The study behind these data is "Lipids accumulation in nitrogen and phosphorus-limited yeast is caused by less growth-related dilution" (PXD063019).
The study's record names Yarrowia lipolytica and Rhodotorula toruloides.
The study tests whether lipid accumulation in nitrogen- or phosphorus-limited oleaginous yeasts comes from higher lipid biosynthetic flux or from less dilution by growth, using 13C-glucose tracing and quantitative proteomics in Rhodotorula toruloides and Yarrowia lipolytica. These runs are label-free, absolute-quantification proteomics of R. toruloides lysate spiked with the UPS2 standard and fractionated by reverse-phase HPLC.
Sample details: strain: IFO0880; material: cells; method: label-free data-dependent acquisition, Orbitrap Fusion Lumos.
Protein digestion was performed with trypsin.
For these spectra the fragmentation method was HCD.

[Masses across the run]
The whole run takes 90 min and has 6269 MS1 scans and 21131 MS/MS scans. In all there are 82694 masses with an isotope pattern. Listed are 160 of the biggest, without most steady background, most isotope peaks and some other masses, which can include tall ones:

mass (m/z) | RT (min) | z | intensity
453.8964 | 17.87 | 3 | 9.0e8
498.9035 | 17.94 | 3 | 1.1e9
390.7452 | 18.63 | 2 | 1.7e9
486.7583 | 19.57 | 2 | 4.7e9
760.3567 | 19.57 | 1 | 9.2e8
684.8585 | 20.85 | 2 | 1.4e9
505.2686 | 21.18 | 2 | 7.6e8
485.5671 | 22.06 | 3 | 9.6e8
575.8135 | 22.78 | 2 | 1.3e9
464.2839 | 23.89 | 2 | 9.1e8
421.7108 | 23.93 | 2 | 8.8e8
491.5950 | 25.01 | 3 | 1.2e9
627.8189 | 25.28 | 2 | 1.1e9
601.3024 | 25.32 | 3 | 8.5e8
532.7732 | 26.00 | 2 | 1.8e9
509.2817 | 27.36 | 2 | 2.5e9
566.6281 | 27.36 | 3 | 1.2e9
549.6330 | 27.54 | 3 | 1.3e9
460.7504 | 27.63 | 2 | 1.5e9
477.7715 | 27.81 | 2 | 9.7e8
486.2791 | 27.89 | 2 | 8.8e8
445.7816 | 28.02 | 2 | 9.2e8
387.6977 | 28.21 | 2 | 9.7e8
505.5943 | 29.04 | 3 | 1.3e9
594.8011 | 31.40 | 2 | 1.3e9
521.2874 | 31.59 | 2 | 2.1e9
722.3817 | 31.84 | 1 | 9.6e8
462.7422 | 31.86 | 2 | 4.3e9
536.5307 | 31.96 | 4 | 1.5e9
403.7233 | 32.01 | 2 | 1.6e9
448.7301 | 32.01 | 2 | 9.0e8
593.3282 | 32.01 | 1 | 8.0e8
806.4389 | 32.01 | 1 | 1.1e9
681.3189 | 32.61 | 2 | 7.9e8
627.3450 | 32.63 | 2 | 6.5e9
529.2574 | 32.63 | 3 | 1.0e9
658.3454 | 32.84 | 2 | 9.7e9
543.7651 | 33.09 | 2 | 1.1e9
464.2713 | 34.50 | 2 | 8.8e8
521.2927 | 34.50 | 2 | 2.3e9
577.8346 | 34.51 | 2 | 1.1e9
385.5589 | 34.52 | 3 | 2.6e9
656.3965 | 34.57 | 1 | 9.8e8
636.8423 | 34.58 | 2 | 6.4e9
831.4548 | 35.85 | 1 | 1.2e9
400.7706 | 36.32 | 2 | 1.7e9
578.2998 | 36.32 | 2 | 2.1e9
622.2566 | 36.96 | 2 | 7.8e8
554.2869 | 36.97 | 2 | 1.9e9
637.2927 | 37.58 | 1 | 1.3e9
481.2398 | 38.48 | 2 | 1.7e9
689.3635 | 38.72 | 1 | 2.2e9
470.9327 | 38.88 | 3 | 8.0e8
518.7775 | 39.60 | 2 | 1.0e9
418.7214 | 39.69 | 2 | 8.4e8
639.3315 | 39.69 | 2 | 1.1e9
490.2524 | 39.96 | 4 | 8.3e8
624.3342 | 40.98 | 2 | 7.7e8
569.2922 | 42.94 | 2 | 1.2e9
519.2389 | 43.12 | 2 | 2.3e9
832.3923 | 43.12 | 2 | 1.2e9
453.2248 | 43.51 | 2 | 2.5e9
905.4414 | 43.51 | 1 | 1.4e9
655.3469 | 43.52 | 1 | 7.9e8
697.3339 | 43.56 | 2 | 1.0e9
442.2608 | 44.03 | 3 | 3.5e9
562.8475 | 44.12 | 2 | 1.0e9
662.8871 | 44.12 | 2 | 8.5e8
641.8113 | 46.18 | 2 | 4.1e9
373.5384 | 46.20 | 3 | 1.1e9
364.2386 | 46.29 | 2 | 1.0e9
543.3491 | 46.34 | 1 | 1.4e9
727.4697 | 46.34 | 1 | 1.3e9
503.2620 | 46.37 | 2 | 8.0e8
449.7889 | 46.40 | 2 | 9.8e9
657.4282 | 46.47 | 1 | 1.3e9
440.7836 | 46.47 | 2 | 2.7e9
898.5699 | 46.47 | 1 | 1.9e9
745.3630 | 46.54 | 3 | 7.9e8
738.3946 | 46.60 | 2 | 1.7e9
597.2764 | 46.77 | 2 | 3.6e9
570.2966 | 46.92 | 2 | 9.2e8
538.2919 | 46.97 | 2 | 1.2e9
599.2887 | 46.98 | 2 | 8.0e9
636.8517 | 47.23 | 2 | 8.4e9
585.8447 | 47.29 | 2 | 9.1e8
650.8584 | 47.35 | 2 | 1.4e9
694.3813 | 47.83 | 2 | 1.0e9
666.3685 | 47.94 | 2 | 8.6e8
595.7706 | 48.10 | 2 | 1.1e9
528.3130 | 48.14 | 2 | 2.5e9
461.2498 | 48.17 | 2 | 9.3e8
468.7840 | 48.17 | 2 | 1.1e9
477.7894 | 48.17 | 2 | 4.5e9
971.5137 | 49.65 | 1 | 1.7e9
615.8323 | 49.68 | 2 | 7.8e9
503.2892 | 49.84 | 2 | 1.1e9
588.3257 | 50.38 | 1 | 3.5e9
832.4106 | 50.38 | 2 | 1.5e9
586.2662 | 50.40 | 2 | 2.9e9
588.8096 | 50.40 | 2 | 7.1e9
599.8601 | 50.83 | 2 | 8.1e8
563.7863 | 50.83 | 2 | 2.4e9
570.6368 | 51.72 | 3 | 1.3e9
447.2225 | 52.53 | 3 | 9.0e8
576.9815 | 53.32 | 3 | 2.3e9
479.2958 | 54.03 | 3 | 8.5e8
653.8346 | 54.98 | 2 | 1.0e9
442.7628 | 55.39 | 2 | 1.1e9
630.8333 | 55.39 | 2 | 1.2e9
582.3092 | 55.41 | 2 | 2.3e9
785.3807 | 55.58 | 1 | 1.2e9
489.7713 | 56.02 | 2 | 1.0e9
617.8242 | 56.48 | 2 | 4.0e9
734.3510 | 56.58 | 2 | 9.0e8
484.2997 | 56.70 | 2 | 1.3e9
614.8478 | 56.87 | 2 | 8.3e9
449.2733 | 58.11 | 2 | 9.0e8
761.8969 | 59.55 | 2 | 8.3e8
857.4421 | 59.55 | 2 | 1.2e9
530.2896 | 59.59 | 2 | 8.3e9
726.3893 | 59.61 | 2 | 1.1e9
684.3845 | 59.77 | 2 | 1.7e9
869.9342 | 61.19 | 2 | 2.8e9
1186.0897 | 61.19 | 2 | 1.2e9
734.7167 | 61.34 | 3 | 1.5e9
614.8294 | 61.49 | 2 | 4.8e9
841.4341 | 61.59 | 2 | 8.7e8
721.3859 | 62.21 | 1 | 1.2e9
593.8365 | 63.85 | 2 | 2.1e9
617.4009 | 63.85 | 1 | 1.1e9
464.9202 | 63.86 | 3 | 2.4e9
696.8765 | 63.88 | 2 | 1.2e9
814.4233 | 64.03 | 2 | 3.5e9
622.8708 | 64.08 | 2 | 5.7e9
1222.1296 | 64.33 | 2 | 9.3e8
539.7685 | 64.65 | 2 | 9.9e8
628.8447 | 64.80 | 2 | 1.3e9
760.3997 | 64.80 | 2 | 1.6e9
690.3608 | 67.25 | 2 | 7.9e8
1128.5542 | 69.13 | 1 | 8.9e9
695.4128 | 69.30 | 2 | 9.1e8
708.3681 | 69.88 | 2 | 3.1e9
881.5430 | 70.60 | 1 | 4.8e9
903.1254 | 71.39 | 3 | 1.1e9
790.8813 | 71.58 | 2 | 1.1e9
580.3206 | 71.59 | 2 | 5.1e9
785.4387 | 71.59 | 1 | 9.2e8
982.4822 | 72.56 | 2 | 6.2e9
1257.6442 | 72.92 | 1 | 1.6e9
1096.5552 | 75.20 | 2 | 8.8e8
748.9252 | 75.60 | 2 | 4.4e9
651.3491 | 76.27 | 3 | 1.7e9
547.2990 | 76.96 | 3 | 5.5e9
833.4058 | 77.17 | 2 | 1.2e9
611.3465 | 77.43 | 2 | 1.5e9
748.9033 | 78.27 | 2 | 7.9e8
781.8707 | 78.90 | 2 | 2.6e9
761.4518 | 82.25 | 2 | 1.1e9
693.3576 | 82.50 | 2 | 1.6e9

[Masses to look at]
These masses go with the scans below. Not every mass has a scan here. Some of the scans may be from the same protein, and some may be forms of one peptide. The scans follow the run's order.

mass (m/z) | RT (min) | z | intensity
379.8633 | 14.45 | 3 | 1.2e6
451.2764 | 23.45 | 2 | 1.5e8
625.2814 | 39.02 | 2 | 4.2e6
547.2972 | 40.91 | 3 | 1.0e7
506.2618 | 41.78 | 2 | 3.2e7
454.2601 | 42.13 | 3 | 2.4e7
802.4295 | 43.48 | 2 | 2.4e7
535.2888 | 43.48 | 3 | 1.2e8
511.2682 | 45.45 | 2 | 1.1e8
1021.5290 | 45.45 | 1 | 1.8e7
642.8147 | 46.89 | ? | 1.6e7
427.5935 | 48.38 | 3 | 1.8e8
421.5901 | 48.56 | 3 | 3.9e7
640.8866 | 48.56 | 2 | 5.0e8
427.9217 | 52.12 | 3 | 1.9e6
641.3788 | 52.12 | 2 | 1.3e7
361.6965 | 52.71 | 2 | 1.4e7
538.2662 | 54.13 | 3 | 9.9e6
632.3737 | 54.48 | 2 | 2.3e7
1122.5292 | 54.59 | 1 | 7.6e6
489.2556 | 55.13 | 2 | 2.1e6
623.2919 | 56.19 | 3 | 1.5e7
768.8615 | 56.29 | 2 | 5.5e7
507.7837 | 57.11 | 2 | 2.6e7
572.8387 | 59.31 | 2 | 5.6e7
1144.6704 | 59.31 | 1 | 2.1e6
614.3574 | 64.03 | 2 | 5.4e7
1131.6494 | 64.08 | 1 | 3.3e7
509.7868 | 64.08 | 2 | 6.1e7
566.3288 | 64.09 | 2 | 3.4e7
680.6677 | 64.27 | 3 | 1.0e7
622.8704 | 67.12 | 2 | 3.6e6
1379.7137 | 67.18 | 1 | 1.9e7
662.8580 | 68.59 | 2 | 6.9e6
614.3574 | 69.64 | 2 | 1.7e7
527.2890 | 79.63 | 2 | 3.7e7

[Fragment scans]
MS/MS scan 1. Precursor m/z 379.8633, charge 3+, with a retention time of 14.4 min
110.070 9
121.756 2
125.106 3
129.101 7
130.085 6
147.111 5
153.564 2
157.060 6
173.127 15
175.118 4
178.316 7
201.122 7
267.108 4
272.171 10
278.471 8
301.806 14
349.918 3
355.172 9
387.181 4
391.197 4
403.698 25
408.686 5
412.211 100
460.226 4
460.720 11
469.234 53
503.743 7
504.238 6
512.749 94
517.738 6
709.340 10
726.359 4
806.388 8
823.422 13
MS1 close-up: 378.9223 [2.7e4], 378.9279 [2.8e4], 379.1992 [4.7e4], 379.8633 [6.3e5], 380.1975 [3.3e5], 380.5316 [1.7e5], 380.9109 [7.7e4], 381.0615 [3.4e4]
Proposed peptides:
- LSNPN[Ammonia-loss]GGSRPR 0.25
Identified fragments: 173.127 [a2]; 175.118 [y1]; 201.122 [b2]; 272.171 [y2]; 355.172 [y7-NH3(2+)]; 403.698 [y8-NH3(2+)]; 412.211 [b4]; 460.226 [y9-H2O(2+)]; 460.720 [y9-NH3(2+)]; 469.234 [y9(2+)]; 503.743 [y10-H2O(2+)]; 504.238 [y10-NH3(2+)]; 512.749 [y10(2+)]; 709.340 [y7-NH3]; 726.359 [y7]; 806.388 [y8-NH3]; 823.422 [y8]

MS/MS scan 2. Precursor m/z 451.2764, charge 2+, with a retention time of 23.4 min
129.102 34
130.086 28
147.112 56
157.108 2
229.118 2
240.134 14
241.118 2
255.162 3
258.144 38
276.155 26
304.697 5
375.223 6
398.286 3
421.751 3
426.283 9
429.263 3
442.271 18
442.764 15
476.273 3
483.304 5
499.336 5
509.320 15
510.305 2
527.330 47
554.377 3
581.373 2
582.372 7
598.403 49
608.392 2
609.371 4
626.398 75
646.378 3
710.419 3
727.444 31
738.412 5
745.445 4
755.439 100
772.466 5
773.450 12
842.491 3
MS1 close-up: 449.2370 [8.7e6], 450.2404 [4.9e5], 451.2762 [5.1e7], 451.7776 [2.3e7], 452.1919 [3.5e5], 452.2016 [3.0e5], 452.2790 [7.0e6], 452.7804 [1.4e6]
Proposed peptides:
- RVGLTVEK 0.99
Identified fragments: 129.102 [y1-H2O]; 130.086 [y1-NH3]; 147.112 [y1]; 229.118 [internal VE]; 255.162 [b5-H2O(2+)]; 258.144 [y2-H2O]; 276.155 [y2]; 304.697 [b6-H2O(2+)]; 375.223 [y3]; 398.286 [a4]; 426.283 [b4]; 442.271 [precursor-H2O(2+)]; 442.764 [precursor-NH3(2+)]; 476.273 [y4]; 499.336 [a5]; 509.320 [b5-H2O]; 510.305 [b5-NH3]; 527.330 [b5]; 598.403 [a6]; 608.392 [b6-H2O]; 609.371 [b6-NH3]; 626.398 [b6]; 646.378 [y6]; 727.444 [a7]; 738.412 [b7-NH3]; 745.445 [y7]; 755.439 [b7]

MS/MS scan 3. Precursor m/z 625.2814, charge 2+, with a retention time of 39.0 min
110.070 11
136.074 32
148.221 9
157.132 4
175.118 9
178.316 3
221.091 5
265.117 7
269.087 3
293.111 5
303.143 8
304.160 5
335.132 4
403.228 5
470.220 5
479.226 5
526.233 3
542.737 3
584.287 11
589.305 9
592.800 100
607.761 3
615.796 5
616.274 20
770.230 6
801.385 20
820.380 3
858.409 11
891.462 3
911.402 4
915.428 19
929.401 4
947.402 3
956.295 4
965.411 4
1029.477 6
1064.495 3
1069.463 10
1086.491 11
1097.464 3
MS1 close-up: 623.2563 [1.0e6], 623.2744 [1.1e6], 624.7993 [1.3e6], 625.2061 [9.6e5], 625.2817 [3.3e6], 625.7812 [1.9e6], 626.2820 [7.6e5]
Proposed peptides:
- YGNGGPDWVER 0.99
Identified fragments: 136.074 [imm. Y]; 175.118 [y1]; 221.091 [b2]; 304.160 [y2]; 335.132 [b3]; 403.228 [y3]; 589.305 [y4]; 616.274 [precursor-H2O(2+)]; 801.385 [y6]; 858.409 [y7]; 915.428 [y8]; 1029.477 [y9]; 1069.463 [y10-NH3]; 1086.491 [y10]

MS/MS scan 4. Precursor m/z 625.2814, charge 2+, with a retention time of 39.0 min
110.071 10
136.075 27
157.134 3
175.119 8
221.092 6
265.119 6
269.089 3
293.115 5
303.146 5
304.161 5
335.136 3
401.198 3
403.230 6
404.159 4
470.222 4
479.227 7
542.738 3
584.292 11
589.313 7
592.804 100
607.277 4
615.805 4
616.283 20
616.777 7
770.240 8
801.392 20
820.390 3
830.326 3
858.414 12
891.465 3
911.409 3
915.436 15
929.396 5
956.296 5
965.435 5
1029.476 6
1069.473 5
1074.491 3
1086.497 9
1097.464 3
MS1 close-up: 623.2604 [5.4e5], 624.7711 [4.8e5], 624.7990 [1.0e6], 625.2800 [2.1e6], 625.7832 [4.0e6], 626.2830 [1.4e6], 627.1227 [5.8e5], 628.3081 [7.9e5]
Same precursor as scan 3 and at about the same time. The peaks in common include scan 3's y2, y3, y4, y6, y7, y8, y9 and y10.
Proposed peptides:
- YGNGGPDWVER 0.99
Identified fragments: 136.075 [imm. Y]; 175.119 [y1]; 221.092 [b2]; 304.161 [y2]; 335.136 [b3]; 401.198 [y6(2+)]; 403.230 [y3]; 589.313 [y4]; 616.283 [precursor-H2O(2+)]; 616.777 [precursor-NH3(2+)]; 801.392 [y6]; 858.414 [y7]; 915.436 [y8]; 1029.476 [y9]; 1069.473 [y10-NH3]; 1086.497 [y10]

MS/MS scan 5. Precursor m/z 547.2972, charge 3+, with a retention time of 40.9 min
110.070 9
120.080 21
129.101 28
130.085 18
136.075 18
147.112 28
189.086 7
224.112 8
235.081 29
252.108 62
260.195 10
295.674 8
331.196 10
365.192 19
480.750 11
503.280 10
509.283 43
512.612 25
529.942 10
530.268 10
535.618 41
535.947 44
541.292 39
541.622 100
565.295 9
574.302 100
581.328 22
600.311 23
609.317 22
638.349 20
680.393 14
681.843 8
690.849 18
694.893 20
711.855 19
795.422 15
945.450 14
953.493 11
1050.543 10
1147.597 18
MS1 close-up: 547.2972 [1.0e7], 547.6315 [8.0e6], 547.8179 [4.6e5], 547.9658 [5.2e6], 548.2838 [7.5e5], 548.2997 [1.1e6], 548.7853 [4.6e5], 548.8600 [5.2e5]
Proposed peptides:
- NHIKPPGTDVGTYLK 0.99
Identified fragments: 110.070 [imm. H]; 129.101 [y1-H2O]; 130.085 [y1-NH3]; 136.075 [imm. Y]; 147.112 [y1]; 224.112 [a2]; 235.081 [b2-NH3]; 252.108 [b2]; 260.195 [y2]; 295.674 [b5(2+)]; 365.192 [b3]; 480.750 [b9(2+)]; 509.283 [y14(3+)]; 541.292 [precursor-H2O(3+)]; 541.622 [precursor-NH3(3+)]; 565.295 [y11-H2O(2+)]; 574.302 [y11(2+)]; 581.328 [y5]; 600.311 [b12-H2O(2+)]; 609.317 [b12(2+)]; 638.349 [y12(2+)]; 680.393 [y6]; 681.843 [b13-H2O(2+)]; 690.849 [b13(2+)]; 694.893 [y13(2+)]; 795.422 [y7]; 953.493 [y9]; 1050.543 [y10]; 1147.597 [y11]

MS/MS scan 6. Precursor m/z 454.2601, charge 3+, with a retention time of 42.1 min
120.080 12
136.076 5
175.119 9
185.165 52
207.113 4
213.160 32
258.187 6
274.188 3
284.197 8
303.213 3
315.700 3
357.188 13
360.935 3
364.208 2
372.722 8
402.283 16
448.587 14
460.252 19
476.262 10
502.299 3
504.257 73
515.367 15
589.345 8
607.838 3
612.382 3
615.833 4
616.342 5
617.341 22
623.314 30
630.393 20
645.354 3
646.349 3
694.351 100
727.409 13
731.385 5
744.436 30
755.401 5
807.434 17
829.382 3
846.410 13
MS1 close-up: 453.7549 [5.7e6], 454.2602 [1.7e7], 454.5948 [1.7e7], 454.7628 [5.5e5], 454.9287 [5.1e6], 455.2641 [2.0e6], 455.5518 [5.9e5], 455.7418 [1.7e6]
Proposed peptides:
- REAFINDLVRK 0.99
Identified fragments: 120.080 [imm. F]; 185.165 [internal LV-CO]; 213.160 [internal LV]; 258.187 [y4(2+)]; 303.213 [y2]; 315.700 [y5(2+)]; 357.188 [b3]; 364.208 [y6-NH3(2+)]; 372.722 [y6(2+)]; 402.283 [y3]; 448.587 [precursor-NH3(3+)]; 476.262 [a4]; 504.257 [b4]; 515.367 [y4]; 589.345 [a5]; 607.838 [b10(2+)]; 612.382 [y5-H2O]; 617.341 [b5]; 630.393 [y5]; 727.409 [y6-NH3]; 731.385 [b6]; 744.436 [y6]; 829.382 [b7-NH3]; 846.410 [b7]

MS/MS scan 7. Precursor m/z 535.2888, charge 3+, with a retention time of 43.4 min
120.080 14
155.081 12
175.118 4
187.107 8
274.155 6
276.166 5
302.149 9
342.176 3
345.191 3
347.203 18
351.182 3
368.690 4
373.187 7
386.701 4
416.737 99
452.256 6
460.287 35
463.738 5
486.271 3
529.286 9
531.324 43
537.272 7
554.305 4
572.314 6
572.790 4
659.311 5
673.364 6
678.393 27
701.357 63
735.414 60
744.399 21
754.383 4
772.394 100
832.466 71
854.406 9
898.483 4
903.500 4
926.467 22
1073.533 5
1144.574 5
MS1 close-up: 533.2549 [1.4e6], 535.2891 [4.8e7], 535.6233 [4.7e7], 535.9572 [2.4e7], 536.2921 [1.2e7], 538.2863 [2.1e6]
Proposed peptides:
- IRNSTEAPGFALATR 0.99
Identified fragments: 120.080 [imm. F]; 155.081 [internal PG]; 175.118 [y1]; 276.166 [y2]; 302.149 [internal PGF]; 342.176 [b6-H2O(2+)]; 347.203 [y3]; 351.182 [b6(2+)]; 373.187 [internal APGF]; 386.701 [b7(2+)]; 416.737 [y8(2+)]; 452.256 [y9(2+)]; 460.287 [y4]; 463.738 [b9(2+)]; 486.271 [internal PGFAL]; 529.286 [precursor-H2O(3+)]; 531.324 [y5]; 537.272 [b10(2+)]; 554.305 [b5-H2O]; 572.314 [b5]; 572.790 [b11(2+)]; 673.364 [a6]; 678.393 [y6]; 701.357 [b6]; 735.414 [y7]; 744.399 [a7]; 754.383 [b7-H2O]; 772.394 [b7]; 832.466 [y8]; 903.500 [y9]; 926.467 [b9]; 1073.533 [b10]; 1144.574 [b11]

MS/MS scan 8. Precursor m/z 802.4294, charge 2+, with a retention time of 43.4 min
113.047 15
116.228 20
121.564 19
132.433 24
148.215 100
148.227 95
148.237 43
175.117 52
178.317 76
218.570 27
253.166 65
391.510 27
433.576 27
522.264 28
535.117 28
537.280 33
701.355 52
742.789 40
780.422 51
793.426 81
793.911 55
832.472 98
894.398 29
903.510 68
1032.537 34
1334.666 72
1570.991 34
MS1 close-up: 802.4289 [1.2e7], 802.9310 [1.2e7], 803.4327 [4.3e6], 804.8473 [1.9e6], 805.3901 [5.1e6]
The same neutral mass as scan 7, at another charge and at about the same time. Recurring here: that scan's b6, b10(2+), y1, y8 and y9.
Proposed peptides:
- IRNSTEAPGFALATR 0.90
Identified fragments: 175.117 [y1]; 253.166 [b2-NH3]; 537.280 [b10(2+)]; 701.355 [b6]; 793.426 [precursor-H2O(2+)]; 793.911 [precursor-NH3(2+)]; 832.472 [y8]; 903.510 [y9]; 1032.537 [y10]; 1334.666 [y13]

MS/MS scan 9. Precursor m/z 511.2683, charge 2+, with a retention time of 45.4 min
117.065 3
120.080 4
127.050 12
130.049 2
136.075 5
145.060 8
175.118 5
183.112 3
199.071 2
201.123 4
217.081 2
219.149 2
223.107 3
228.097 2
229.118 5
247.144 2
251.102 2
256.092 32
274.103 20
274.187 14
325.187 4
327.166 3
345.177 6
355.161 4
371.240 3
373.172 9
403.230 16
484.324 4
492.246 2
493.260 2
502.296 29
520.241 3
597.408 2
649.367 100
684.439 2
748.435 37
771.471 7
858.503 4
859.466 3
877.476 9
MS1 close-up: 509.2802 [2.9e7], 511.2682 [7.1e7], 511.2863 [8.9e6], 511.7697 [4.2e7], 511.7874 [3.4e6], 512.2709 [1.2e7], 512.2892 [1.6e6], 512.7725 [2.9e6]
Proposed peptides:
- GSEVFVEVR 0.99
Identified fragments: 117.065 [a2]; 120.080 [imm. F]; 127.050 [b2-H2O]; 145.060 [b2]; 175.118 [y1]; 199.071 [internal SE-H2O]; 201.123 [internal EV-CO]; 217.081 [internal SE]; 219.149 [internal VF-CO]; 229.118 [internal EV]; 247.144 [internal VF]; 256.092 [b3-H2O]; 274.103 [b3]; 274.187 [y2]; 325.187 [y5(2+)]; 345.177 [a4]; 355.161 [b4-H2O]; 373.172 [b4]; 403.230 [y3]; 492.246 [a5]; 502.296 [y4]; 520.241 [b5]; 649.367 [y5]; 748.435 [y6]; 859.466 [y7-H2O]; 877.476 [y7]
Likely co-fragmented peptide: YSSSLIVPR, charge 2, m/z 511.29; its peaks: 251.102 [b2]; 371.240 [y3]; 484.324 [y4]; 597.408 [y5]; 684.439 [y6]; 771.471 [y7]; 858.503 [y8]

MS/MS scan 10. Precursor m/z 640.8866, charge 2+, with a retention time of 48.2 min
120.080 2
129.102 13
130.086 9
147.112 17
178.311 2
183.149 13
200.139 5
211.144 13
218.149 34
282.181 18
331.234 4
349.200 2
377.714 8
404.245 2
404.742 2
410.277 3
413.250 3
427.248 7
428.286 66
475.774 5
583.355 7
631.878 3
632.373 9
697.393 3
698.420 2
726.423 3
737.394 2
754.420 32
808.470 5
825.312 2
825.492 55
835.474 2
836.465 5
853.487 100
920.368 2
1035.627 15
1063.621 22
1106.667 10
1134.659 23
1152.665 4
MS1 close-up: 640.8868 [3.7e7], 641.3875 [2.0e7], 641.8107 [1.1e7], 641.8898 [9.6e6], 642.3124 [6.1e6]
Proposed peptides:
- RLALENGVPLAK 0.99
Identified fragments: 129.102 [y1-H2O]; 130.086 [y1-NH3]; 147.112 [y1]; 183.149 [internal PL-CO]; 200.139 [y2-H2O]; 211.144 [internal PL]; 218.149 [y2]; 282.181 [internal PLA]; 331.234 [y3]; 349.200 [b6(2+)]; 377.714 [b7(2+)]; 410.277 [y4-H2O]; 427.248 [b8(2+)]; 428.286 [y4]; 475.774 [b9(2+)]; 583.355 [b5]; 631.878 [precursor-H2O(2+)]; 632.373 [precursor-NH3(2+)]; 697.393 [b6]; 698.420 [y7]; 726.423 [a7]; 737.394 [b7-NH3]; 754.420 [b7]; 825.492 [a8]; 835.474 [b8-H2O]; 836.465 [b8-NH3]; 853.487 [b8]; 1035.627 [a10]; 1063.621 [b10]; 1106.667 [a11]; 1134.659 [b11]

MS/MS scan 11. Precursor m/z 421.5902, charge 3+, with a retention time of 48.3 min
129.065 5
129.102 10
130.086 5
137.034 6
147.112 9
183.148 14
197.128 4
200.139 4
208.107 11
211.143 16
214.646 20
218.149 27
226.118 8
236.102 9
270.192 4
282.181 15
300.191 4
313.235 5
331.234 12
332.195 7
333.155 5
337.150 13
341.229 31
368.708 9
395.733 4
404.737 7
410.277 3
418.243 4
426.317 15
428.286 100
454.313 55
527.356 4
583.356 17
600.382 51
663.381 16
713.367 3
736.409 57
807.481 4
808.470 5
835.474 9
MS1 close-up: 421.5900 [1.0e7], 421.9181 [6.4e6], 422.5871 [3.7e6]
Proposed peptides: not identified

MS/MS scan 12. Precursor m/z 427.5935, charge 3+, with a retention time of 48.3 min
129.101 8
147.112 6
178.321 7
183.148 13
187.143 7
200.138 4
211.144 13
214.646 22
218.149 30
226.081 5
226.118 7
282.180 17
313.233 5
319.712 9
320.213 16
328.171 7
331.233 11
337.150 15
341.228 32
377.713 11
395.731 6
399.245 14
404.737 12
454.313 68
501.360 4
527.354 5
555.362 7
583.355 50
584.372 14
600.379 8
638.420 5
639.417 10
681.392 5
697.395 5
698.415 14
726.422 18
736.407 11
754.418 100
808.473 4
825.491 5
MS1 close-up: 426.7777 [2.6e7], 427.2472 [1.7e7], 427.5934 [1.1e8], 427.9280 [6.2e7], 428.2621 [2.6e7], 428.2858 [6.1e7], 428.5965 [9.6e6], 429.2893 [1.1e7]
The same neutral mass as scan 10, at another charge and at about the same time. Shared peaks include scan 10's b5, b6, b7, b7(2+), y1, y2, y3 and y7.
Proposed peptides:
- RLALENGVPLAK 0.99
Identified fragments: 129.101 [y1-H2O]; 147.112 [y1]; 183.148 [internal PL-CO]; 200.138 [y2-H2O]; 211.144 [internal PL]; 214.646 [y4(2+)]; 218.149 [y2]; 282.180 [internal PLA]; 313.233 [a3]; 331.233 [y3]; 341.228 [b3]; 377.713 [b7(2+)]; 454.313 [b4]; 527.354 [y5]; 555.362 [a5]; 583.355 [b5]; 584.372 [y6]; 681.392 [y7-NH3]; 697.395 [b6]; 698.415 [y7]; 726.422 [a7]; 736.407 [b7-H2O]; 754.418 [b7]

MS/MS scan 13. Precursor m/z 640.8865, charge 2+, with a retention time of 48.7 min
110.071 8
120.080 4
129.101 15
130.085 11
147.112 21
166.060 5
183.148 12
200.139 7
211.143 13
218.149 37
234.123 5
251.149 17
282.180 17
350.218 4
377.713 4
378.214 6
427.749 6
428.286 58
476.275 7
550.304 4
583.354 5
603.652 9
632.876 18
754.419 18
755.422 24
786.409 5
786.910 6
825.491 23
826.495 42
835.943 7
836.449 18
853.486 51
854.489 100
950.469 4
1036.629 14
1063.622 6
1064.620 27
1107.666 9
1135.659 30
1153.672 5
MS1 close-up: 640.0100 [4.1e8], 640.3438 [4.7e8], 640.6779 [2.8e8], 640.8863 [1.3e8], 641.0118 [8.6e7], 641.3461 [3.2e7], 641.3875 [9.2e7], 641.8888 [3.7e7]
The same precursor as scan 10 and at about the same time. Shared peaks include scan 10's b5, b7, b7(2+), b8, b10, y1, y2 and y4.
Proposed peptides:
- RLALENGVPLAK 0.90
Identified fragments: 129.101 [y1-H2O]; 130.085 [y1-NH3]; 147.112 [y1]; 200.139 [y2-H2O]; 218.149 [y2]; 282.180 [internal PLA]; 377.713 [b7(2+)]; 428.286 [y4]; 583.354 [b5]; 754.419 [b7]; 825.491 [a8]; 853.486 [b8]; 1063.622 [b10]

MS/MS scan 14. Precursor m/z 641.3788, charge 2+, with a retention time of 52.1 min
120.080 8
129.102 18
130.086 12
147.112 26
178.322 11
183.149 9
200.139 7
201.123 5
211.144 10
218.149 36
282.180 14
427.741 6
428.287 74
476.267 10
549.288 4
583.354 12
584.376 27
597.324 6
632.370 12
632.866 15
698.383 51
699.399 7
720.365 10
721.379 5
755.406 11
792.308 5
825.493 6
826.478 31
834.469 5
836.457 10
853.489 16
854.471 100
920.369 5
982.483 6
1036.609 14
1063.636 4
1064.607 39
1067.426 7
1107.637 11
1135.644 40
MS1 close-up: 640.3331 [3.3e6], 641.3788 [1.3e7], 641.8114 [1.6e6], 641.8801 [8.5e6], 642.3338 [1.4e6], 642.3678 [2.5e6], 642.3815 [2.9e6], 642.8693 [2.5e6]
Relative to scan 12, this peptide measures about 0.98 Da heavier. The peaks in common include scan 12's b5, y1, y2 and y6. Shifted by that mass: scan 12's b6 to 698.383, b7 to 755.406, y7 to 699.399.
Proposed peptides:
- RLALEN[Deamidated]GVPLAK 0.99
Identified fragments: 129.102 [y1-H2O]; 130.086 [y1-NH3]; 147.112 [y1]; 183.149 [internal PL-CO]; 200.139 [y2-H2O]; 201.123 [y2-NH3]; 211.144 [internal PL]; 218.149 [y2]; 282.180 [internal PLA]; 427.741 [b8(2+)]; 428.287 [y4]; 476.267 [b9(2+)]; 583.354 [b5]; 584.376 [y6]; 632.370 [precursor-H2O(2+)]; 632.866 [precursor-NH3(2+)]; 698.383 [b6]; 699.399 [y7]; 755.406 [b7]; 826.478 [a8]; 836.457 [b8-H2O]; 854.471 [b8]; 1036.609 [a10]; 1064.607 [b10]; 1107.637 [y11-H2O]; 1135.644 [b11]

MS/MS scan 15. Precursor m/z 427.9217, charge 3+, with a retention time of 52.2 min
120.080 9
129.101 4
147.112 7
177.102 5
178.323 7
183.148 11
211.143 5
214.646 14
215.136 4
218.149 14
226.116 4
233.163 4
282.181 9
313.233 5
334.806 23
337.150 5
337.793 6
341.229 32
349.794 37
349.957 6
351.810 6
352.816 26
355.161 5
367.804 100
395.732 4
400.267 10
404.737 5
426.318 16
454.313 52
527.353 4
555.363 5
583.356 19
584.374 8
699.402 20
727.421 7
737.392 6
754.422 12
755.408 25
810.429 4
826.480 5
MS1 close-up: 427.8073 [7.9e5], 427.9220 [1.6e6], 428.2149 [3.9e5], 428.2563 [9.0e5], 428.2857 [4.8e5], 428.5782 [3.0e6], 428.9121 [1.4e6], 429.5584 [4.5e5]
Same neutral mass as scan 14, at another charge and at about the same time. Recurring here: scan 14's b5, b7, y1, y2, y6 and y7.
Proposed peptides:
- RLALEN[Deamidated]GVPLAK 0.99
Identified fragments: 129.101 [y1-H2O]; 147.112 [y1]; 214.646 [y4(2+)]; 218.149 [y2]; 282.181 [internal PLA]; 313.233 [a3]; 341.229 [b3]; 426.318 [a4]; 454.313 [b4]; 527.353 [y5]; 555.363 [a5]; 583.356 [b5]; 584.374 [y6]; 699.402 [y7]; 737.392 [b7-H2O]; 755.408 [b7]; 810.429 [y8-H2O]

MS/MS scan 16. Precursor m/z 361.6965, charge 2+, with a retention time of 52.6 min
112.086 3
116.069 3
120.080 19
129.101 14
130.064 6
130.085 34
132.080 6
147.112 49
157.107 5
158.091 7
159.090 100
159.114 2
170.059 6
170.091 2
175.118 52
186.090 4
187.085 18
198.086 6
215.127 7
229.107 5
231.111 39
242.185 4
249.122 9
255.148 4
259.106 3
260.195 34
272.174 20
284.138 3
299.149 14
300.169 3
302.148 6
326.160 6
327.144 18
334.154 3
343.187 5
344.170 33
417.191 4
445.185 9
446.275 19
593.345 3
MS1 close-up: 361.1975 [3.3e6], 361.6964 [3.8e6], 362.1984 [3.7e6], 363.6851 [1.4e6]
Proposed peptides: none found

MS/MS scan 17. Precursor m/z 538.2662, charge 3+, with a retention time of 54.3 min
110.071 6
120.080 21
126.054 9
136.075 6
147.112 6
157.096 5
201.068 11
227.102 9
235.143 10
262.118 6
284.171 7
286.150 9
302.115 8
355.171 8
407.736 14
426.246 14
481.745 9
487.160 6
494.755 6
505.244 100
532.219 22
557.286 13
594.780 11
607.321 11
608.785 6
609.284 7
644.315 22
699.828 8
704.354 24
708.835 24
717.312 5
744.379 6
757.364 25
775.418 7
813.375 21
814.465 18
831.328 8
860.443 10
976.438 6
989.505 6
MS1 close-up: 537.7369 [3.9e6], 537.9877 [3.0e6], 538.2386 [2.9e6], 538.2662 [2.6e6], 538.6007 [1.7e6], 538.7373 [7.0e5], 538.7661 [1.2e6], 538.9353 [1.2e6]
Proposed peptides:
- VPEVNSGWHGDFIR 0.90
Identified fragments: 110.071 [imm. H]; 120.080 [imm. F]; 505.244 [y13(3+)]; 594.780 [y10(2+)]; 607.321 [y5]; 609.284 [b6-NH3]; 644.315 [y11(2+)]; 699.828 [y12-H2O(2+)]; 708.835 [y12(2+)]; 744.379 [y6]; 757.364 [y13(2+)]

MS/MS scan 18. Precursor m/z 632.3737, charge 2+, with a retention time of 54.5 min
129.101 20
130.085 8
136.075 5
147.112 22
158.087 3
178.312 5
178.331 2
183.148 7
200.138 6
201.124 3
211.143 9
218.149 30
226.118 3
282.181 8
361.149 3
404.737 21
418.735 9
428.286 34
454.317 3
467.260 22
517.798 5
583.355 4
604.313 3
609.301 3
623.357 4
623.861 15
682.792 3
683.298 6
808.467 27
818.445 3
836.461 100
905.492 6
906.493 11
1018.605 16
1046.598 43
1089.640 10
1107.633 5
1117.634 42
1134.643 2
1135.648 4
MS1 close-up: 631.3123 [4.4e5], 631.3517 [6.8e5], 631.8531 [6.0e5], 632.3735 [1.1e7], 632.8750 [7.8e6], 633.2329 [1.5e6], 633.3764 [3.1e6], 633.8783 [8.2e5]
Compared with scan 13, this peptide measures about 17.03 Da lighter. The peaks in common include that scan's b5, y1, y2 and y4. Shifted by that mass: scan 13's b8 to 836.461, b10 to 1046.598.
Proposed peptides:
- RLALEN[Ammonia-loss]GVPLAK 0.70
Identified fragments: 129.101 [y1-H2O]; 130.085 [y1-NH3]; 147.112 [y1]; 183.148 [internal PL-CO]; 200.138 [y2-H2O]; 201.124 [y2-NH3]; 211.143 [internal PL]; 218.149 [y2]; 282.181 [internal PLA]; 418.735 [b8(2+)]; 428.286 [y4]; 454.317 [b4]; 467.260 [b9(2+)]; 583.355 [b5]; 623.861 [precursor-NH3(2+)]; 808.467 [a8]; 818.445 [b8-H2O]; 836.461 [b8]; 906.493 [y9-NH3]; 1018.605 [a10]; 1046.598 [b10]; 1089.640 [a11]; 1107.633 [y11]; 1117.634 [b11]

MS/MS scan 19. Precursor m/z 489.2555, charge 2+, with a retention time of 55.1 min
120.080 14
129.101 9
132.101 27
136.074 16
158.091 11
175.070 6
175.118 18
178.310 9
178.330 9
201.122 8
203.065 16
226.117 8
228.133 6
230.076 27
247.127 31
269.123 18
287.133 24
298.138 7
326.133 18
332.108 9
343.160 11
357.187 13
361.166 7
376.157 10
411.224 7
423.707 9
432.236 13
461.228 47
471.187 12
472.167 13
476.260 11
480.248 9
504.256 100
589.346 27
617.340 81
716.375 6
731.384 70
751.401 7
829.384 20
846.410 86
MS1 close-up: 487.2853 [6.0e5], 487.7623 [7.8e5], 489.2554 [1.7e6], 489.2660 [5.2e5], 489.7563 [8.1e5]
Compared with scan 6, the neutral mass is about 383.26 Da lighter. Recurring here: that scan's b3, b4, b5, b6 and b7. Moved by the same mass: that scan's y4 to 132.101 (y1 here), y5 to 247.127 (y2 here), y6 to 361.166 (y3 here).
Proposed peptides:
- REAFINDL 0.98
Identified fragments: 120.080 [imm. F]; 132.101 [y1]; 228.133 [internal IN]; 230.076 [internal ND]; 247.127 [y2]; 269.123 [b2-NH3]; 343.160 [y3-H2O]; 357.187 [b3]; 361.166 [y3]; 423.707 [b7(2+)]; 476.260 [a4]; 480.248 [precursor-H2O(2+)]; 504.256 [b4]; 589.346 [a5]; 617.340 [b5]; 731.384 [b6]; 829.384 [b7-NH3]; 846.410 [b7]

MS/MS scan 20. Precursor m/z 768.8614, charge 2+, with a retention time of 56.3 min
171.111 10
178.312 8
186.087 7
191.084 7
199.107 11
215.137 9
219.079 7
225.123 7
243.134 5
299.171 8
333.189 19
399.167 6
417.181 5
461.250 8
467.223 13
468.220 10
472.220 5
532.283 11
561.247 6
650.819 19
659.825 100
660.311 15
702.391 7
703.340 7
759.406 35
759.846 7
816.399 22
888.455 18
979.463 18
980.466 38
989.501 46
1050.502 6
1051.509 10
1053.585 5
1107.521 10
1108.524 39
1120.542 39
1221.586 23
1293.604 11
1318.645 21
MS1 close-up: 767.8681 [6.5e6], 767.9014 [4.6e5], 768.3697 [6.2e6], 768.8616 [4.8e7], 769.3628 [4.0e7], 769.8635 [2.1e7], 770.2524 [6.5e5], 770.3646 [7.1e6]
Proposed peptides:
- MSPTMTEGGIAQWK 0.99
Identified fragments: 171.111 [internal GI]; 191.084 [a2]; 199.107 [internal PT]; 219.079 [b2]; 299.171 [internal GGIA]; 333.189 [y2]; 399.167 [b4-H2O]; 417.181 [b4]; 461.250 [y3]; 532.283 [y4]; 650.819 [y12-H2O(2+)]; 659.825 [y12(2+)]; 702.391 [y6]; 703.340 [y13(2+)]; 759.406 [y7]; 888.455 [y8]; 989.501 [y9]; 1120.542 [y10]; 1221.586 [y11]; 1318.645 [y12]

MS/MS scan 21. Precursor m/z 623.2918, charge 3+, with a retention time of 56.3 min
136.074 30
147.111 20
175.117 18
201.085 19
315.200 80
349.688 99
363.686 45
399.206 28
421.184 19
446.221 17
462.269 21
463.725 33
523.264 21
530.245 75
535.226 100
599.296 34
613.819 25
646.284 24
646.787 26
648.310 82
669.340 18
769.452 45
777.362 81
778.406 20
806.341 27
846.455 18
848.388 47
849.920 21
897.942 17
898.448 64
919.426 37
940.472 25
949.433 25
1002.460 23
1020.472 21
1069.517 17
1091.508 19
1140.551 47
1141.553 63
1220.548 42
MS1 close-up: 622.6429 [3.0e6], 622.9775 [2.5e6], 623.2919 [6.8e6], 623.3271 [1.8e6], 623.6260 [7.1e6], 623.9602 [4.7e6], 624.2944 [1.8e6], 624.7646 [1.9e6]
Proposed peptides:
- SGTPHYYLTAEINMDR 0.99
Identified fragments: 136.074 [imm. Y]; 175.117 [y1]; 421.184 [y3]; 535.226 [y4]; 648.310 [y5]; 806.341 [b7]; 848.388 [y7]; 919.426 [b8]; 949.433 [y8]; 1002.460 [b9-H2O]; 1020.472 [b9]; 1091.508 [b10]; 1220.548 [b11]

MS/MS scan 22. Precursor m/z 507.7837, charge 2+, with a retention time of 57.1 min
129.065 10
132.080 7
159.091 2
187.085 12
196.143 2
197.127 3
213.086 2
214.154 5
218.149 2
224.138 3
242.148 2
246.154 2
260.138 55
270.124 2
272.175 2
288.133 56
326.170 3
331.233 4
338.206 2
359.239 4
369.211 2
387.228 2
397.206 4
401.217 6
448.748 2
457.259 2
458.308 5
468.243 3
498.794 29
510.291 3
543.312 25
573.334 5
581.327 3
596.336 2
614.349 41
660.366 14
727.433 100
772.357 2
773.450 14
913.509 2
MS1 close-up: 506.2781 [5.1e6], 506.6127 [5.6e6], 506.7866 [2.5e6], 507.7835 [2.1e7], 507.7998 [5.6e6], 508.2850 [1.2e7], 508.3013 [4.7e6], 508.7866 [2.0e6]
Proposed peptides:
- TWIAPDLAK 0.99
Identified fragments: 159.091 [imm. W]; 213.086 [internal PD]; 218.149 [y2]; 260.138 [a2]; 270.124 [b2-H2O]; 288.133 [b2]; 326.170 [internal PDL]; 331.233 [y3]; 397.206 [internal IAPD]; 401.217 [b3]; 448.748 [y8-NH3(2+)]; 457.259 [y8(2+)]; 543.312 [y5]; 596.336 [y6-H2O]; 614.349 [y6]; 727.433 [y7]; 913.509 [y8]
Likely co-fragmented peptide: QLLSDVIAR, charge 2, m/z 507.80; its peaks: 242.148 [b2]; 246.154 [y2]; 359.239 [y3]; 458.308 [y4]; 573.334 [y5]; 660.366 [y6]; 773.450 [y7]

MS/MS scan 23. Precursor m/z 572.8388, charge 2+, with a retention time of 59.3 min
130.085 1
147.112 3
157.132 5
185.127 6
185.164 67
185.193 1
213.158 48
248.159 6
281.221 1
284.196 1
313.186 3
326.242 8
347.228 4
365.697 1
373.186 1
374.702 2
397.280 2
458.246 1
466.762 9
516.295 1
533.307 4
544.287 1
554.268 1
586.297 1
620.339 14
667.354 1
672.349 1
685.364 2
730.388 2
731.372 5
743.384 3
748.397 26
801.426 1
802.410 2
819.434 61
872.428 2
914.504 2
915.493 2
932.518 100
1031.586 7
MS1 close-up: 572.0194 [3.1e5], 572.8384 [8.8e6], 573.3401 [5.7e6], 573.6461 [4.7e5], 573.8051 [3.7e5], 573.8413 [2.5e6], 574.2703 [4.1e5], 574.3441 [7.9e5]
Proposed peptides:
- LVIAQSWVTK 0.99
Identified fragments: 130.085 [y1-NH3]; 147.112 [y1]; 157.132 [internal IA-CO]; 185.127 [internal IA]; 185.164 [a2]; 213.158 [b2]; 248.159 [y2]; 284.196 [internal VIA]; 313.186 [internal IAQ]; 326.242 [b3]; 347.228 [y3]; 365.697 [y6-H2O(2+)]; 373.186 [internal SWV]; 374.702 [y6(2+)]; 397.280 [b4]; 458.246 [y8-NH3(2+)]; 466.762 [y8(2+)]; 516.295 [y9(2+)]; 533.307 [y4]; 620.339 [y5]; 730.388 [y6-H2O]; 731.372 [y6-NH3]; 748.397 [y6]; 801.426 [y7-H2O]; 802.410 [y7-NH3]; 819.434 [y7]; 914.504 [y8-H2O]; 915.493 [y8-NH3]; 932.518 [y8]; 1031.586 [y9]

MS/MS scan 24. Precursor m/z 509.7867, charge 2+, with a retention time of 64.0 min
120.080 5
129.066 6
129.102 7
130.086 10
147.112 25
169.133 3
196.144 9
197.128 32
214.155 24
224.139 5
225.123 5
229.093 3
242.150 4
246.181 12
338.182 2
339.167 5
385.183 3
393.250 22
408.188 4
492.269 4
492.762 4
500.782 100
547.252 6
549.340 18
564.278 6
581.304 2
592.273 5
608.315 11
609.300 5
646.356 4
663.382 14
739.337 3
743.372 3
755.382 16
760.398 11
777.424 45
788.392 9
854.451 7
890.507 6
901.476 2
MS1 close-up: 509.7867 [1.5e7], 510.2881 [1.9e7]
Proposed peptides:
- QINNGVFVK 0.99
Identified fragments: 120.080 [imm. F]; 129.102 [y1-H2O]; 130.086 [y1-NH3]; 147.112 [y1]; 214.155 [a2]; 224.139 [b2-H2O]; 225.123 [b2-NH3]; 229.093 [internal NN]; 242.150 [b2]; 246.181 [y2]; 338.182 [b3-H2O]; 339.167 [b3-NH3]; 385.183 [internal NNGV]; 393.250 [y3]; 500.782 [precursor-H2O(2+)]; 549.340 [y5]; 608.315 [b6-H2O]; 609.300 [b6-NH3]; 646.356 [y6-NH3]; 663.382 [y6]; 755.382 [b7-H2O]; 760.398 [y7-NH3]; 777.424 [y7]; 854.451 [b8-H2O]; 890.507 [y8]

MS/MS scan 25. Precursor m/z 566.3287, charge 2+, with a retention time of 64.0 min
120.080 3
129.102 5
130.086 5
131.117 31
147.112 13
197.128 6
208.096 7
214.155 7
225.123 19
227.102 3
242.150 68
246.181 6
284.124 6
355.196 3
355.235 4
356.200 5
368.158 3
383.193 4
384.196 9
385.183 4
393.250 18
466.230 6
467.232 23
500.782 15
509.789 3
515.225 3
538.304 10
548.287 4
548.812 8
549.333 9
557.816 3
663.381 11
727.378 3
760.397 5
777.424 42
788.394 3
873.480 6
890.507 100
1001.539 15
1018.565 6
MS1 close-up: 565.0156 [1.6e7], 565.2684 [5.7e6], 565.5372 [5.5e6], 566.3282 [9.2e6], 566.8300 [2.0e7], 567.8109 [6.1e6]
Against scan 24, the neutral mass is about 113.08 Da heavier. The two peak together, so the shorter may have broken off the longer in the ion source. Shared peaks include scan 24's y1, y2, y3, y5, y6, y7 and y8. Shifted by that mass: that scan's b2 to 355.235 (b3 here).
Proposed peptides:
- LQINNGVFVK 0.99
Identified fragments: 120.080 [imm. F]; 129.102 [y1-H2O]; 130.086 [y1-NH3]; 147.112 [y1]; 214.155 [a2]; 225.123 [b2-NH3]; 242.150 [b2]; 246.181 [y2]; 355.235 [b3]; 385.183 [internal NNGV]; 393.250 [y3]; 509.789 [y9(2+)]; 549.333 [y5]; 557.816 [precursor-NH3(2+)]; 663.381 [y6]; 760.397 [y7-NH3]; 777.424 [y7]; 873.480 [y8-NH3]; 890.507 [y8]; 1001.539 [y9-NH3]; 1018.565 [y9]

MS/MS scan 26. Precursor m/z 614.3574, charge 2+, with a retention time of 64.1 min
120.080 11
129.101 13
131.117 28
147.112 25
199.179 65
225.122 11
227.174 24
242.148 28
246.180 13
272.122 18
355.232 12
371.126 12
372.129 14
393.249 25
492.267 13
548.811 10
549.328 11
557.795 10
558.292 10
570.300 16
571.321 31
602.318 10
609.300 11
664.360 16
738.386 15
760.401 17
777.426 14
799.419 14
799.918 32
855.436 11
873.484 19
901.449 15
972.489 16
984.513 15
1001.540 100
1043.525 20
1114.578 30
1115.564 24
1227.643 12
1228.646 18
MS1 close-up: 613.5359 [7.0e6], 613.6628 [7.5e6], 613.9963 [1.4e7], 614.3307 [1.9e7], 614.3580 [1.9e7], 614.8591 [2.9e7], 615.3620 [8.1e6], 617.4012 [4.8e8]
Proposed peptides:
- LLQIN[Ammonia-loss]NGVFVK 0.35
- LLQINN[Ammonia-loss]GVFVK 0.35
Same sequence; the site is what is uncertain.
Identified fragments for the leading candidate: 120.080 [imm. F]; 129.101 [y1-H2O]; 147.112 [y1]; 199.179 [a2]; 227.174 [b2]; 242.148 [internal LQ]; 246.180 [y2]; 355.232 [b3]; 393.249 [y3]; 760.401 [y7]; 873.484 [y8]; 984.513 [y9-NH3]; 1001.540 [y9]

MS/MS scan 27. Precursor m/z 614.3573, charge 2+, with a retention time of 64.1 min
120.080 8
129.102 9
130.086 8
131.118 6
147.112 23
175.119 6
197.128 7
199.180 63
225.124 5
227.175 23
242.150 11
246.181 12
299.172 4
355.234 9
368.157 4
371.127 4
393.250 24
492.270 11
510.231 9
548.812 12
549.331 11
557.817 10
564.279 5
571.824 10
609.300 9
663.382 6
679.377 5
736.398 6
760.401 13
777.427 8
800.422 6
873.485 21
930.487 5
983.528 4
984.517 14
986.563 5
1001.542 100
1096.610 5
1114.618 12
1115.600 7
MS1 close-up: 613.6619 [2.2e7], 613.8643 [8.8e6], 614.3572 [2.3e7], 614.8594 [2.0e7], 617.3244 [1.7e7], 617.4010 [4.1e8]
Relative to scan 25, the neutral mass is about 96.06 Da heavier. The peaks in common include scan 25's y1, y2, y3 and y6. Shifted by that mass, divided by the ion's charge: that scan's y7 to 873.485 (y8 here), y9 to 1114.618 (y10 here), y9(2+) to 557.817 (y10(2+) here).
Proposed peptides:
- LLQIN[Ammonia-loss]NGVFVK 0.65
Identified fragments: 120.080 [imm. F]; 129.102 [y1-H2O]; 130.086 [y1-NH3]; 147.112 [y1]; 199.180 [a2]; 227.175 [b2]; 242.150 [internal LQ]; 246.181 [y2]; 355.234 [b3]; 368.157 [internal N[Ammonia-loss]NGV]; 393.250 [y3]; 557.817 [y10(2+)]; 663.382 [y6]; 679.377 [b6]; 736.398 [b7]; 760.401 [y7]; 873.485 [y8]; 984.517 [y9-NH3]; 1001.542 [y9]; 1114.618 [y10]

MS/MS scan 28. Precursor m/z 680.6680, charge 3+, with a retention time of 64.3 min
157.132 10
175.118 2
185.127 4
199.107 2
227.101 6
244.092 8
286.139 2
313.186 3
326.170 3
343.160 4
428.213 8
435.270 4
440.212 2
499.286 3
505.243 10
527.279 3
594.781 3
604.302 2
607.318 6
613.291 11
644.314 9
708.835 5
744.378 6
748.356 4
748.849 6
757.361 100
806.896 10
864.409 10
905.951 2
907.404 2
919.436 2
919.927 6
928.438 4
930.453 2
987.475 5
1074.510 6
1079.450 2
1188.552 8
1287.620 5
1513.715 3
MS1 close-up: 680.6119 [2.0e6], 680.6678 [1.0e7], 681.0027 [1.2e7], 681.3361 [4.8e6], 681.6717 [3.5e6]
Against scan 17, the neutral mass is about 427.21 Da heavier. Shared peaks include that scan's y5, y6, y10(2+), y11(2+), y12(2+) and y13(2+).
Proposed peptides:
- ALQDVPEVNSGWHGDFIR 0.99
Identified fragments: 157.132 [a2]; 175.118 [y1]; 185.127 [b2]; 199.107 [internal PE-CO]; 227.101 [internal PE]; 244.092 [internal QD]; 313.186 [b3]; 326.170 [internal VPE]; 343.160 [internal QDV]; 428.213 [b4]; 435.270 [y3]; 440.212 [internal QDVP]; 499.286 [a5]; 527.279 [b5]; 594.781 [y10(2+)]; 607.318 [y5]; 644.314 [y11(2+)]; 708.835 [y12(2+)]; 744.378 [y6]; 748.356 [y13-H2O(2+)]; 748.849 [y13-NH3(2+)]; 757.361 [y13(2+)]; 806.896 [y14(2+)]; 864.409 [y15(2+)]; 919.436 [y16-H2O(2+)]; 919.927 [y16-NH3(2+)]; 928.438 [y16(2+)]; 930.453 [y7]; 987.475 [y8]; 1074.510 [y9]; 1188.552 [y10]; 1287.620 [y11]; 1513.715 [y13]

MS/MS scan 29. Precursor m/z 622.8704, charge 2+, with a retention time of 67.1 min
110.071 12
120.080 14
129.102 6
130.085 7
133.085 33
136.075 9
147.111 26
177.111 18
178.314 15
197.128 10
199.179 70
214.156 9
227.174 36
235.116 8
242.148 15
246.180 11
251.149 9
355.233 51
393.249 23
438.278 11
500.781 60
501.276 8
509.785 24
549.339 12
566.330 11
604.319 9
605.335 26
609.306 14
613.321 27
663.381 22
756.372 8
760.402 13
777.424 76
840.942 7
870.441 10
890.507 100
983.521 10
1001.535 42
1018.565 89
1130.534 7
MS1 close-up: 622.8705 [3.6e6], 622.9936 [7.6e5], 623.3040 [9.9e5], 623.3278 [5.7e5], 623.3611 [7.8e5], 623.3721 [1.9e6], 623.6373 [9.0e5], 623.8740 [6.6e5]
Relative to scan 25, this peptide measures about 113.08 Da heavier. The peaks in common include that scan's y2, y3, y5, y6, y7, y8, y9 and y9(2+). Shifted by that mass: that scan's b2 to 355.233 (b3 here).
Proposed peptides:
- LLQINNGVFVK 0.99
Identified fragments: 120.080 [imm. F]; 129.102 [y1-H2O]; 130.085 [y1-NH3]; 147.111 [y1]; 199.179 [a2]; 214.156 [internal LQ-CO]; 227.174 [b2]; 242.148 [internal LQ]; 246.180 [y2]; 355.233 [b3]; 393.249 [y3]; 501.276 [y9-NH3(2+)]; 509.785 [y9(2+)]; 549.339 [y5]; 566.330 [y10(2+)]; 663.381 [y6]; 760.402 [y7-NH3]; 777.424 [y7]; 890.507 [y8]; 1001.535 [y9-NH3]; 1018.565 [y9]

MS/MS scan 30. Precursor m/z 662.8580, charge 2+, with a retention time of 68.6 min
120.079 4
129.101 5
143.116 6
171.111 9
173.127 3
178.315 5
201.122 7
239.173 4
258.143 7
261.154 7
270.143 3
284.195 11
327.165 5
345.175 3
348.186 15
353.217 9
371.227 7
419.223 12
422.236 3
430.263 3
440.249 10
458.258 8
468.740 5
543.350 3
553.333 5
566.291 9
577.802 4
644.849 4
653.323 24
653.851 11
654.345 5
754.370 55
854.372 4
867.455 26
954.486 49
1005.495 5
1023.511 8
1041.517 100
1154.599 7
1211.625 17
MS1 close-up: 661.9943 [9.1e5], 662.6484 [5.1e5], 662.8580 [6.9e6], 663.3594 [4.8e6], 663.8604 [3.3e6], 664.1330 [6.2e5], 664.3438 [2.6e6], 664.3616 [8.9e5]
Proposed peptides:
- LGISSLTSFASNK 0.99
Identified fragments: 120.079 [imm. F]; 129.101 [y1-H2O]; 143.116 [a2]; 171.111 [b2]; 173.127 [internal IS-CO]; 201.122 [internal IS]; 258.143 [internal GIS]; 261.154 [y2]; 284.195 [b3]; 327.165 [y6(2+)]; 345.175 [internal GISS]; 348.186 [y3]; 353.217 [b4-H2O]; 371.227 [b4]; 419.223 [y4]; 430.263 [a5]; 440.249 [b5-H2O]; 458.258 [b5]; 468.740 [y9-H2O(2+)]; 553.333 [b6-H2O]; 566.291 [y5]; 577.802 [y11(2+)]; 653.323 [y6]; 653.851 [precursor-H2O(2+)]; 654.345 [precursor-NH3(2+)]; 754.370 [y7]; 867.455 [y8]; 954.486 [y9]; 1023.511 [y10-H2O]; 1041.517 [y10]; 1154.599 [y11]; 1211.625 [y12]

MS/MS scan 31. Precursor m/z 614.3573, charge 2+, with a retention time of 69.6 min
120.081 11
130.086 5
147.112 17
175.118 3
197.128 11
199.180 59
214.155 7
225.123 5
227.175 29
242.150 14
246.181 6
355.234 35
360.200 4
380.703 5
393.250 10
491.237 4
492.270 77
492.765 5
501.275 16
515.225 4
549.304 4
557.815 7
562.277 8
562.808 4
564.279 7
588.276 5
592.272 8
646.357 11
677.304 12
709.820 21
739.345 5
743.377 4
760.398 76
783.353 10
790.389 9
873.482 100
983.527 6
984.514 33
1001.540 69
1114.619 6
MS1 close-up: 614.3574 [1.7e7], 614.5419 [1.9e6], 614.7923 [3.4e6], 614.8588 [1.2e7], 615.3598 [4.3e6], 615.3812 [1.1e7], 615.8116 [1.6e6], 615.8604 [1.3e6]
Compared with scan 29, the neutral mass is about 17.03 Da lighter. Recurring here: that scan's b2, b3, y1, y2 and y3. Shifted by that mass, divided by the ion's charge: scan 29's y6 to 646.357, y7 to 760.398, y8 to 873.482, y9 to 1001.540, y9(2+) to 501.275.
Proposed peptides:
- LLQINN[Ammonia-loss]GVFVK 0.60
- LLQIN[Ammonia-loss]NGVFVK 0.10
Same sequence; the site is what is uncertain.
Identified fragments for the leading candidate: 120.081 [imm. F]; 130.086 [y1-NH3]; 147.112 [y1]; 199.180 [a2]; 214.155 [internal LQ-CO]; 227.175 [b2]; 242.150 [internal LQ]; 246.181 [y2]; 355.234 [b3]; 380.703 [y7(2+)]; 393.250 [y3]; 492.765 [y9-NH3(2+)]; 501.275 [y9(2+)]; 549.304 [y10-NH3(2+)]; 557.815 [y10(2+)]; 646.357 [y6]; 743.377 [y7-NH3]; 760.398 [y7]; 873.482 [y8]; 984.514 [y9-NH3]; 1001.540 [y9]; 1114.619 [y10]

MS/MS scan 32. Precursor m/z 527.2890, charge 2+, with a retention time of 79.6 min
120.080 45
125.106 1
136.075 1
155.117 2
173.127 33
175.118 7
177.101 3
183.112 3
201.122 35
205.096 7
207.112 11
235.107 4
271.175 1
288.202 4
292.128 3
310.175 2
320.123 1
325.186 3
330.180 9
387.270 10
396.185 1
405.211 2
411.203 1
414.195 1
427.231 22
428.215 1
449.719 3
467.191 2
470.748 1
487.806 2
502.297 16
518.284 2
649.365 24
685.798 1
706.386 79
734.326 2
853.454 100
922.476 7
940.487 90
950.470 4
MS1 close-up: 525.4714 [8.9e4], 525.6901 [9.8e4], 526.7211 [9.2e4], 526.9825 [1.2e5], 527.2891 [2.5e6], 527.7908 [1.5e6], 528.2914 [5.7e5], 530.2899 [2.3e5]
Proposed peptides:
- ISFGFDVLR 0.99
Identified fragments: 120.080 [imm. F]; 173.127 [a2]; 175.118 [y1]; 177.101 [internal FG-CO]; 183.112 [b2-H2O]; 201.122 [b2]; 205.096 [internal FG]; 207.112 [internal SF-CO]; 235.107 [internal SF]; 271.175 [y2-NH3]; 288.202 [y2]; 292.128 [internal SFG]; 320.123 [internal GFD]; 325.186 [y5(2+)]; 330.180 [b3-H2O]; 387.270 [y3]; 405.211 [b4]; 427.231 [y7(2+)]; 467.191 [internal FGFD]; 470.748 [y8(2+)]; 502.297 [y4]; 518.284 [precursor-H2O(2+)]; 649.365 [y5]; 706.386 [y6]; 853.454 [y7]; 922.476 [y8-H2O]; 940.487 [y8]

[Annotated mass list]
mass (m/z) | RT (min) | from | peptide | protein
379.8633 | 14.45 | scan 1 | LSNPN[Ammonia-loss]GGSRPR (only a guess) | RHTO0S09e06502g1_1 (A0A061BCB1), if the peptide is right
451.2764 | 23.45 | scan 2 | RVGLTVEK | Aminomethyltransferase (A0A0K3CBB6)
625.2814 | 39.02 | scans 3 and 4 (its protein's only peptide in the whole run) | YGNGGPDWVER | RHTO0S04e04346g1_1 (A0A061AQD0) (rests on one peptide)
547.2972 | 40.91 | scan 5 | NHIKPPGTDVGTYLK | BY PROTMAP: gi|342321265|gb|EGU13199.1| Proteophosphoglycan ppg4 [Rhodotorula glutinis ATCC 204091] (A0A0K3CJV9)
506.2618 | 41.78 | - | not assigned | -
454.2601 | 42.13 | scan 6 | REAFINDLVRK | RHTO0S09e06502g1_1 (A0A061BCB1)
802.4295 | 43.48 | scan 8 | IRNSTEAPGFALATR | 50S ribosomal protein L22 (A0A0K3CLZ4)
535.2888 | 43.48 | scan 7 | IRNSTEAPGFALATR | 50S ribosomal protein L22 (A0A0K3CLZ4)
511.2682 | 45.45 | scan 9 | GSEVFVEVR | Aminomethyltransferase (A0A0K3CBB6)
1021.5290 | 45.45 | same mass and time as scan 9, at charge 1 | GSEVFVEVR | Aminomethyltransferase (A0A0K3CBB6)
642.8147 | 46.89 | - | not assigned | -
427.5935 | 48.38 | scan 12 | RLALENGVPLAK | Acetyltransferase component of pyruvate dehydrogenase complex (A0A061B0V2)
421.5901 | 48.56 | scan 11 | not assigned | -
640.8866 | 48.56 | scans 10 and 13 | RLALENGVPLAK | Acetyltransferase component of pyruvate dehydrogenase complex (A0A061B0V2)
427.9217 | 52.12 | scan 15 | RLALEN[Deamidated]GVPLAK | Acetyltransferase component of pyruvate dehydrogenase complex (A0A061B0V2)
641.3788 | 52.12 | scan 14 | RLALEN[Deamidated]GVPLAK | Acetyltransferase component of pyruvate dehydrogenase complex (A0A061B0V2)
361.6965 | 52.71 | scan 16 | not assigned | -
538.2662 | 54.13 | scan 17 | VPEVNSGWHGDFIR | Acetyltransferase component of pyruvate dehydrogenase complex (A0A061B0V2)
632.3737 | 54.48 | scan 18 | RLALEN[Ammonia-loss]GVPLAK (uncertain) | Acetyltransferase component of pyruvate dehydrogenase complex (A0A061B0V2), if the peptide is right
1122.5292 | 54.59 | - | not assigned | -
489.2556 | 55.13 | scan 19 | REAFINDL | RHTO0S09e06502g1_1 (A0A061BCB1)
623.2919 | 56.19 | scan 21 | SGTPHYYLTAEINMDR | Acetyltransferase component of pyruvate dehydrogenase complex (A0A061B0V2)
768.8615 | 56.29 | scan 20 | MSPTMTEGGIAQWK | Acetyltransferase component of pyruvate dehydrogenase complex (A0A061B0V2)
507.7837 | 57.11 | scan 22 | TWIAPDLAK | BY PROTMAP: gi|342321265|gb|EGU13199.1| Proteophosphoglycan ppg4 [Rhodotorula glutinis ATCC 204091] (A0A0K3CJV9)
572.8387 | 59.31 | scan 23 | LVIAQSWVTK | 50S ribosomal protein L22 (A0A0K3CLZ4)
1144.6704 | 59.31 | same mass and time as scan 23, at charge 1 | LVIAQSWVTK | 50S ribosomal protein L22 (A0A0K3CLZ4)
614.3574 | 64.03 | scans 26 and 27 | LLQIN[Ammonia-loss]NGVFVK (uncertain) | RHTO0S09e06502g1_1 (A0A061BCB1), if the peptide is right
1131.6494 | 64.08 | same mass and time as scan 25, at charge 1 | LQINNGVFVK | RHTO0S09e06502g1_1 (A0A061BCB1)
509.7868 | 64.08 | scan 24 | QINNGVFVK | RHTO0S09e06502g1_1 (A0A061BCB1)
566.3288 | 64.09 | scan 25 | LQINNGVFVK | RHTO0S09e06502g1_1 (A0A061BCB1)
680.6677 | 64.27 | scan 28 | ALQDVPEVNSGWHGDFIR | Acetyltransferase component of pyruvate dehydrogenase complex (A0A061B0V2)
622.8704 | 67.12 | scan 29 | LLQINNGVFVK | RHTO0S09e06502g1_1 (A0A061BCB1)
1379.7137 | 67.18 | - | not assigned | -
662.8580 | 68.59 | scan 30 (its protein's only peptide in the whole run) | LGISSLTSFASNK | FGENESH: predicted gene_11.328 protein (A0A0K3CS17) (rests on one peptide)
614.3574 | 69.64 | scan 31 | LLQINN[Ammonia-loss]GVFVK (uncertain) | RHTO0S09e06502g1_1 (A0A061BCB1), if the peptide is right
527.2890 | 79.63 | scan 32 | ISFGFDVLR | 50S ribosomal protein L22 (A0A0K3CLZ4)

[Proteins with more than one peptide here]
- Scans 2 and 9: 2 peptides of Aminomethyltransferase (FGENESH: predicted gene_3.132, A0A0K3CBB6). These scans cover residues 342-349 and 401-409 of its 431 residues.
- Scans 5 and 22: 2 peptides of BY PROTMAP: gi|342321265|gb|EGU13199.1| Proteophosphoglycan ppg4 [Rhodotorula glutinis ATCC 204091] (FGENESH: predicted gene_9.430, A0A0K3CJV9). These scans cover residues 1207-1215 and 1340-1354 of its 1806 residues.
- Scans 6, 19, 24, 25 and 29: 5 peptides of RHTO0S09e06502g1_1 (RHTO0S_09e06502g, A0A061BCB1). These scans cover residues 108-118 and 231-241 of its 243 residues. Scans 1, 26, 27 and 31 may belong here too.
- Scans 7, 8, 23 and 32: 3 peptides of 50S ribosomal protein L22 (FGENESH: predicted gene_11.79, A0A0K3CLZ4). These scans cover residues 42-50, 184-193 and 244-258 of its 272 residues.
- Scans 10, 12, 13, 14, 15, 17, 20, 21 and 28: 5 peptides of Acetyltransferase component of pyruvate dehydrogenase complex (RHTO0S_08e01816g, A0A061B0V2). These scans cover residues 132-145, 280-291, 358-373 and 417-434 of its 578 residues. Scan 18 may belong here too.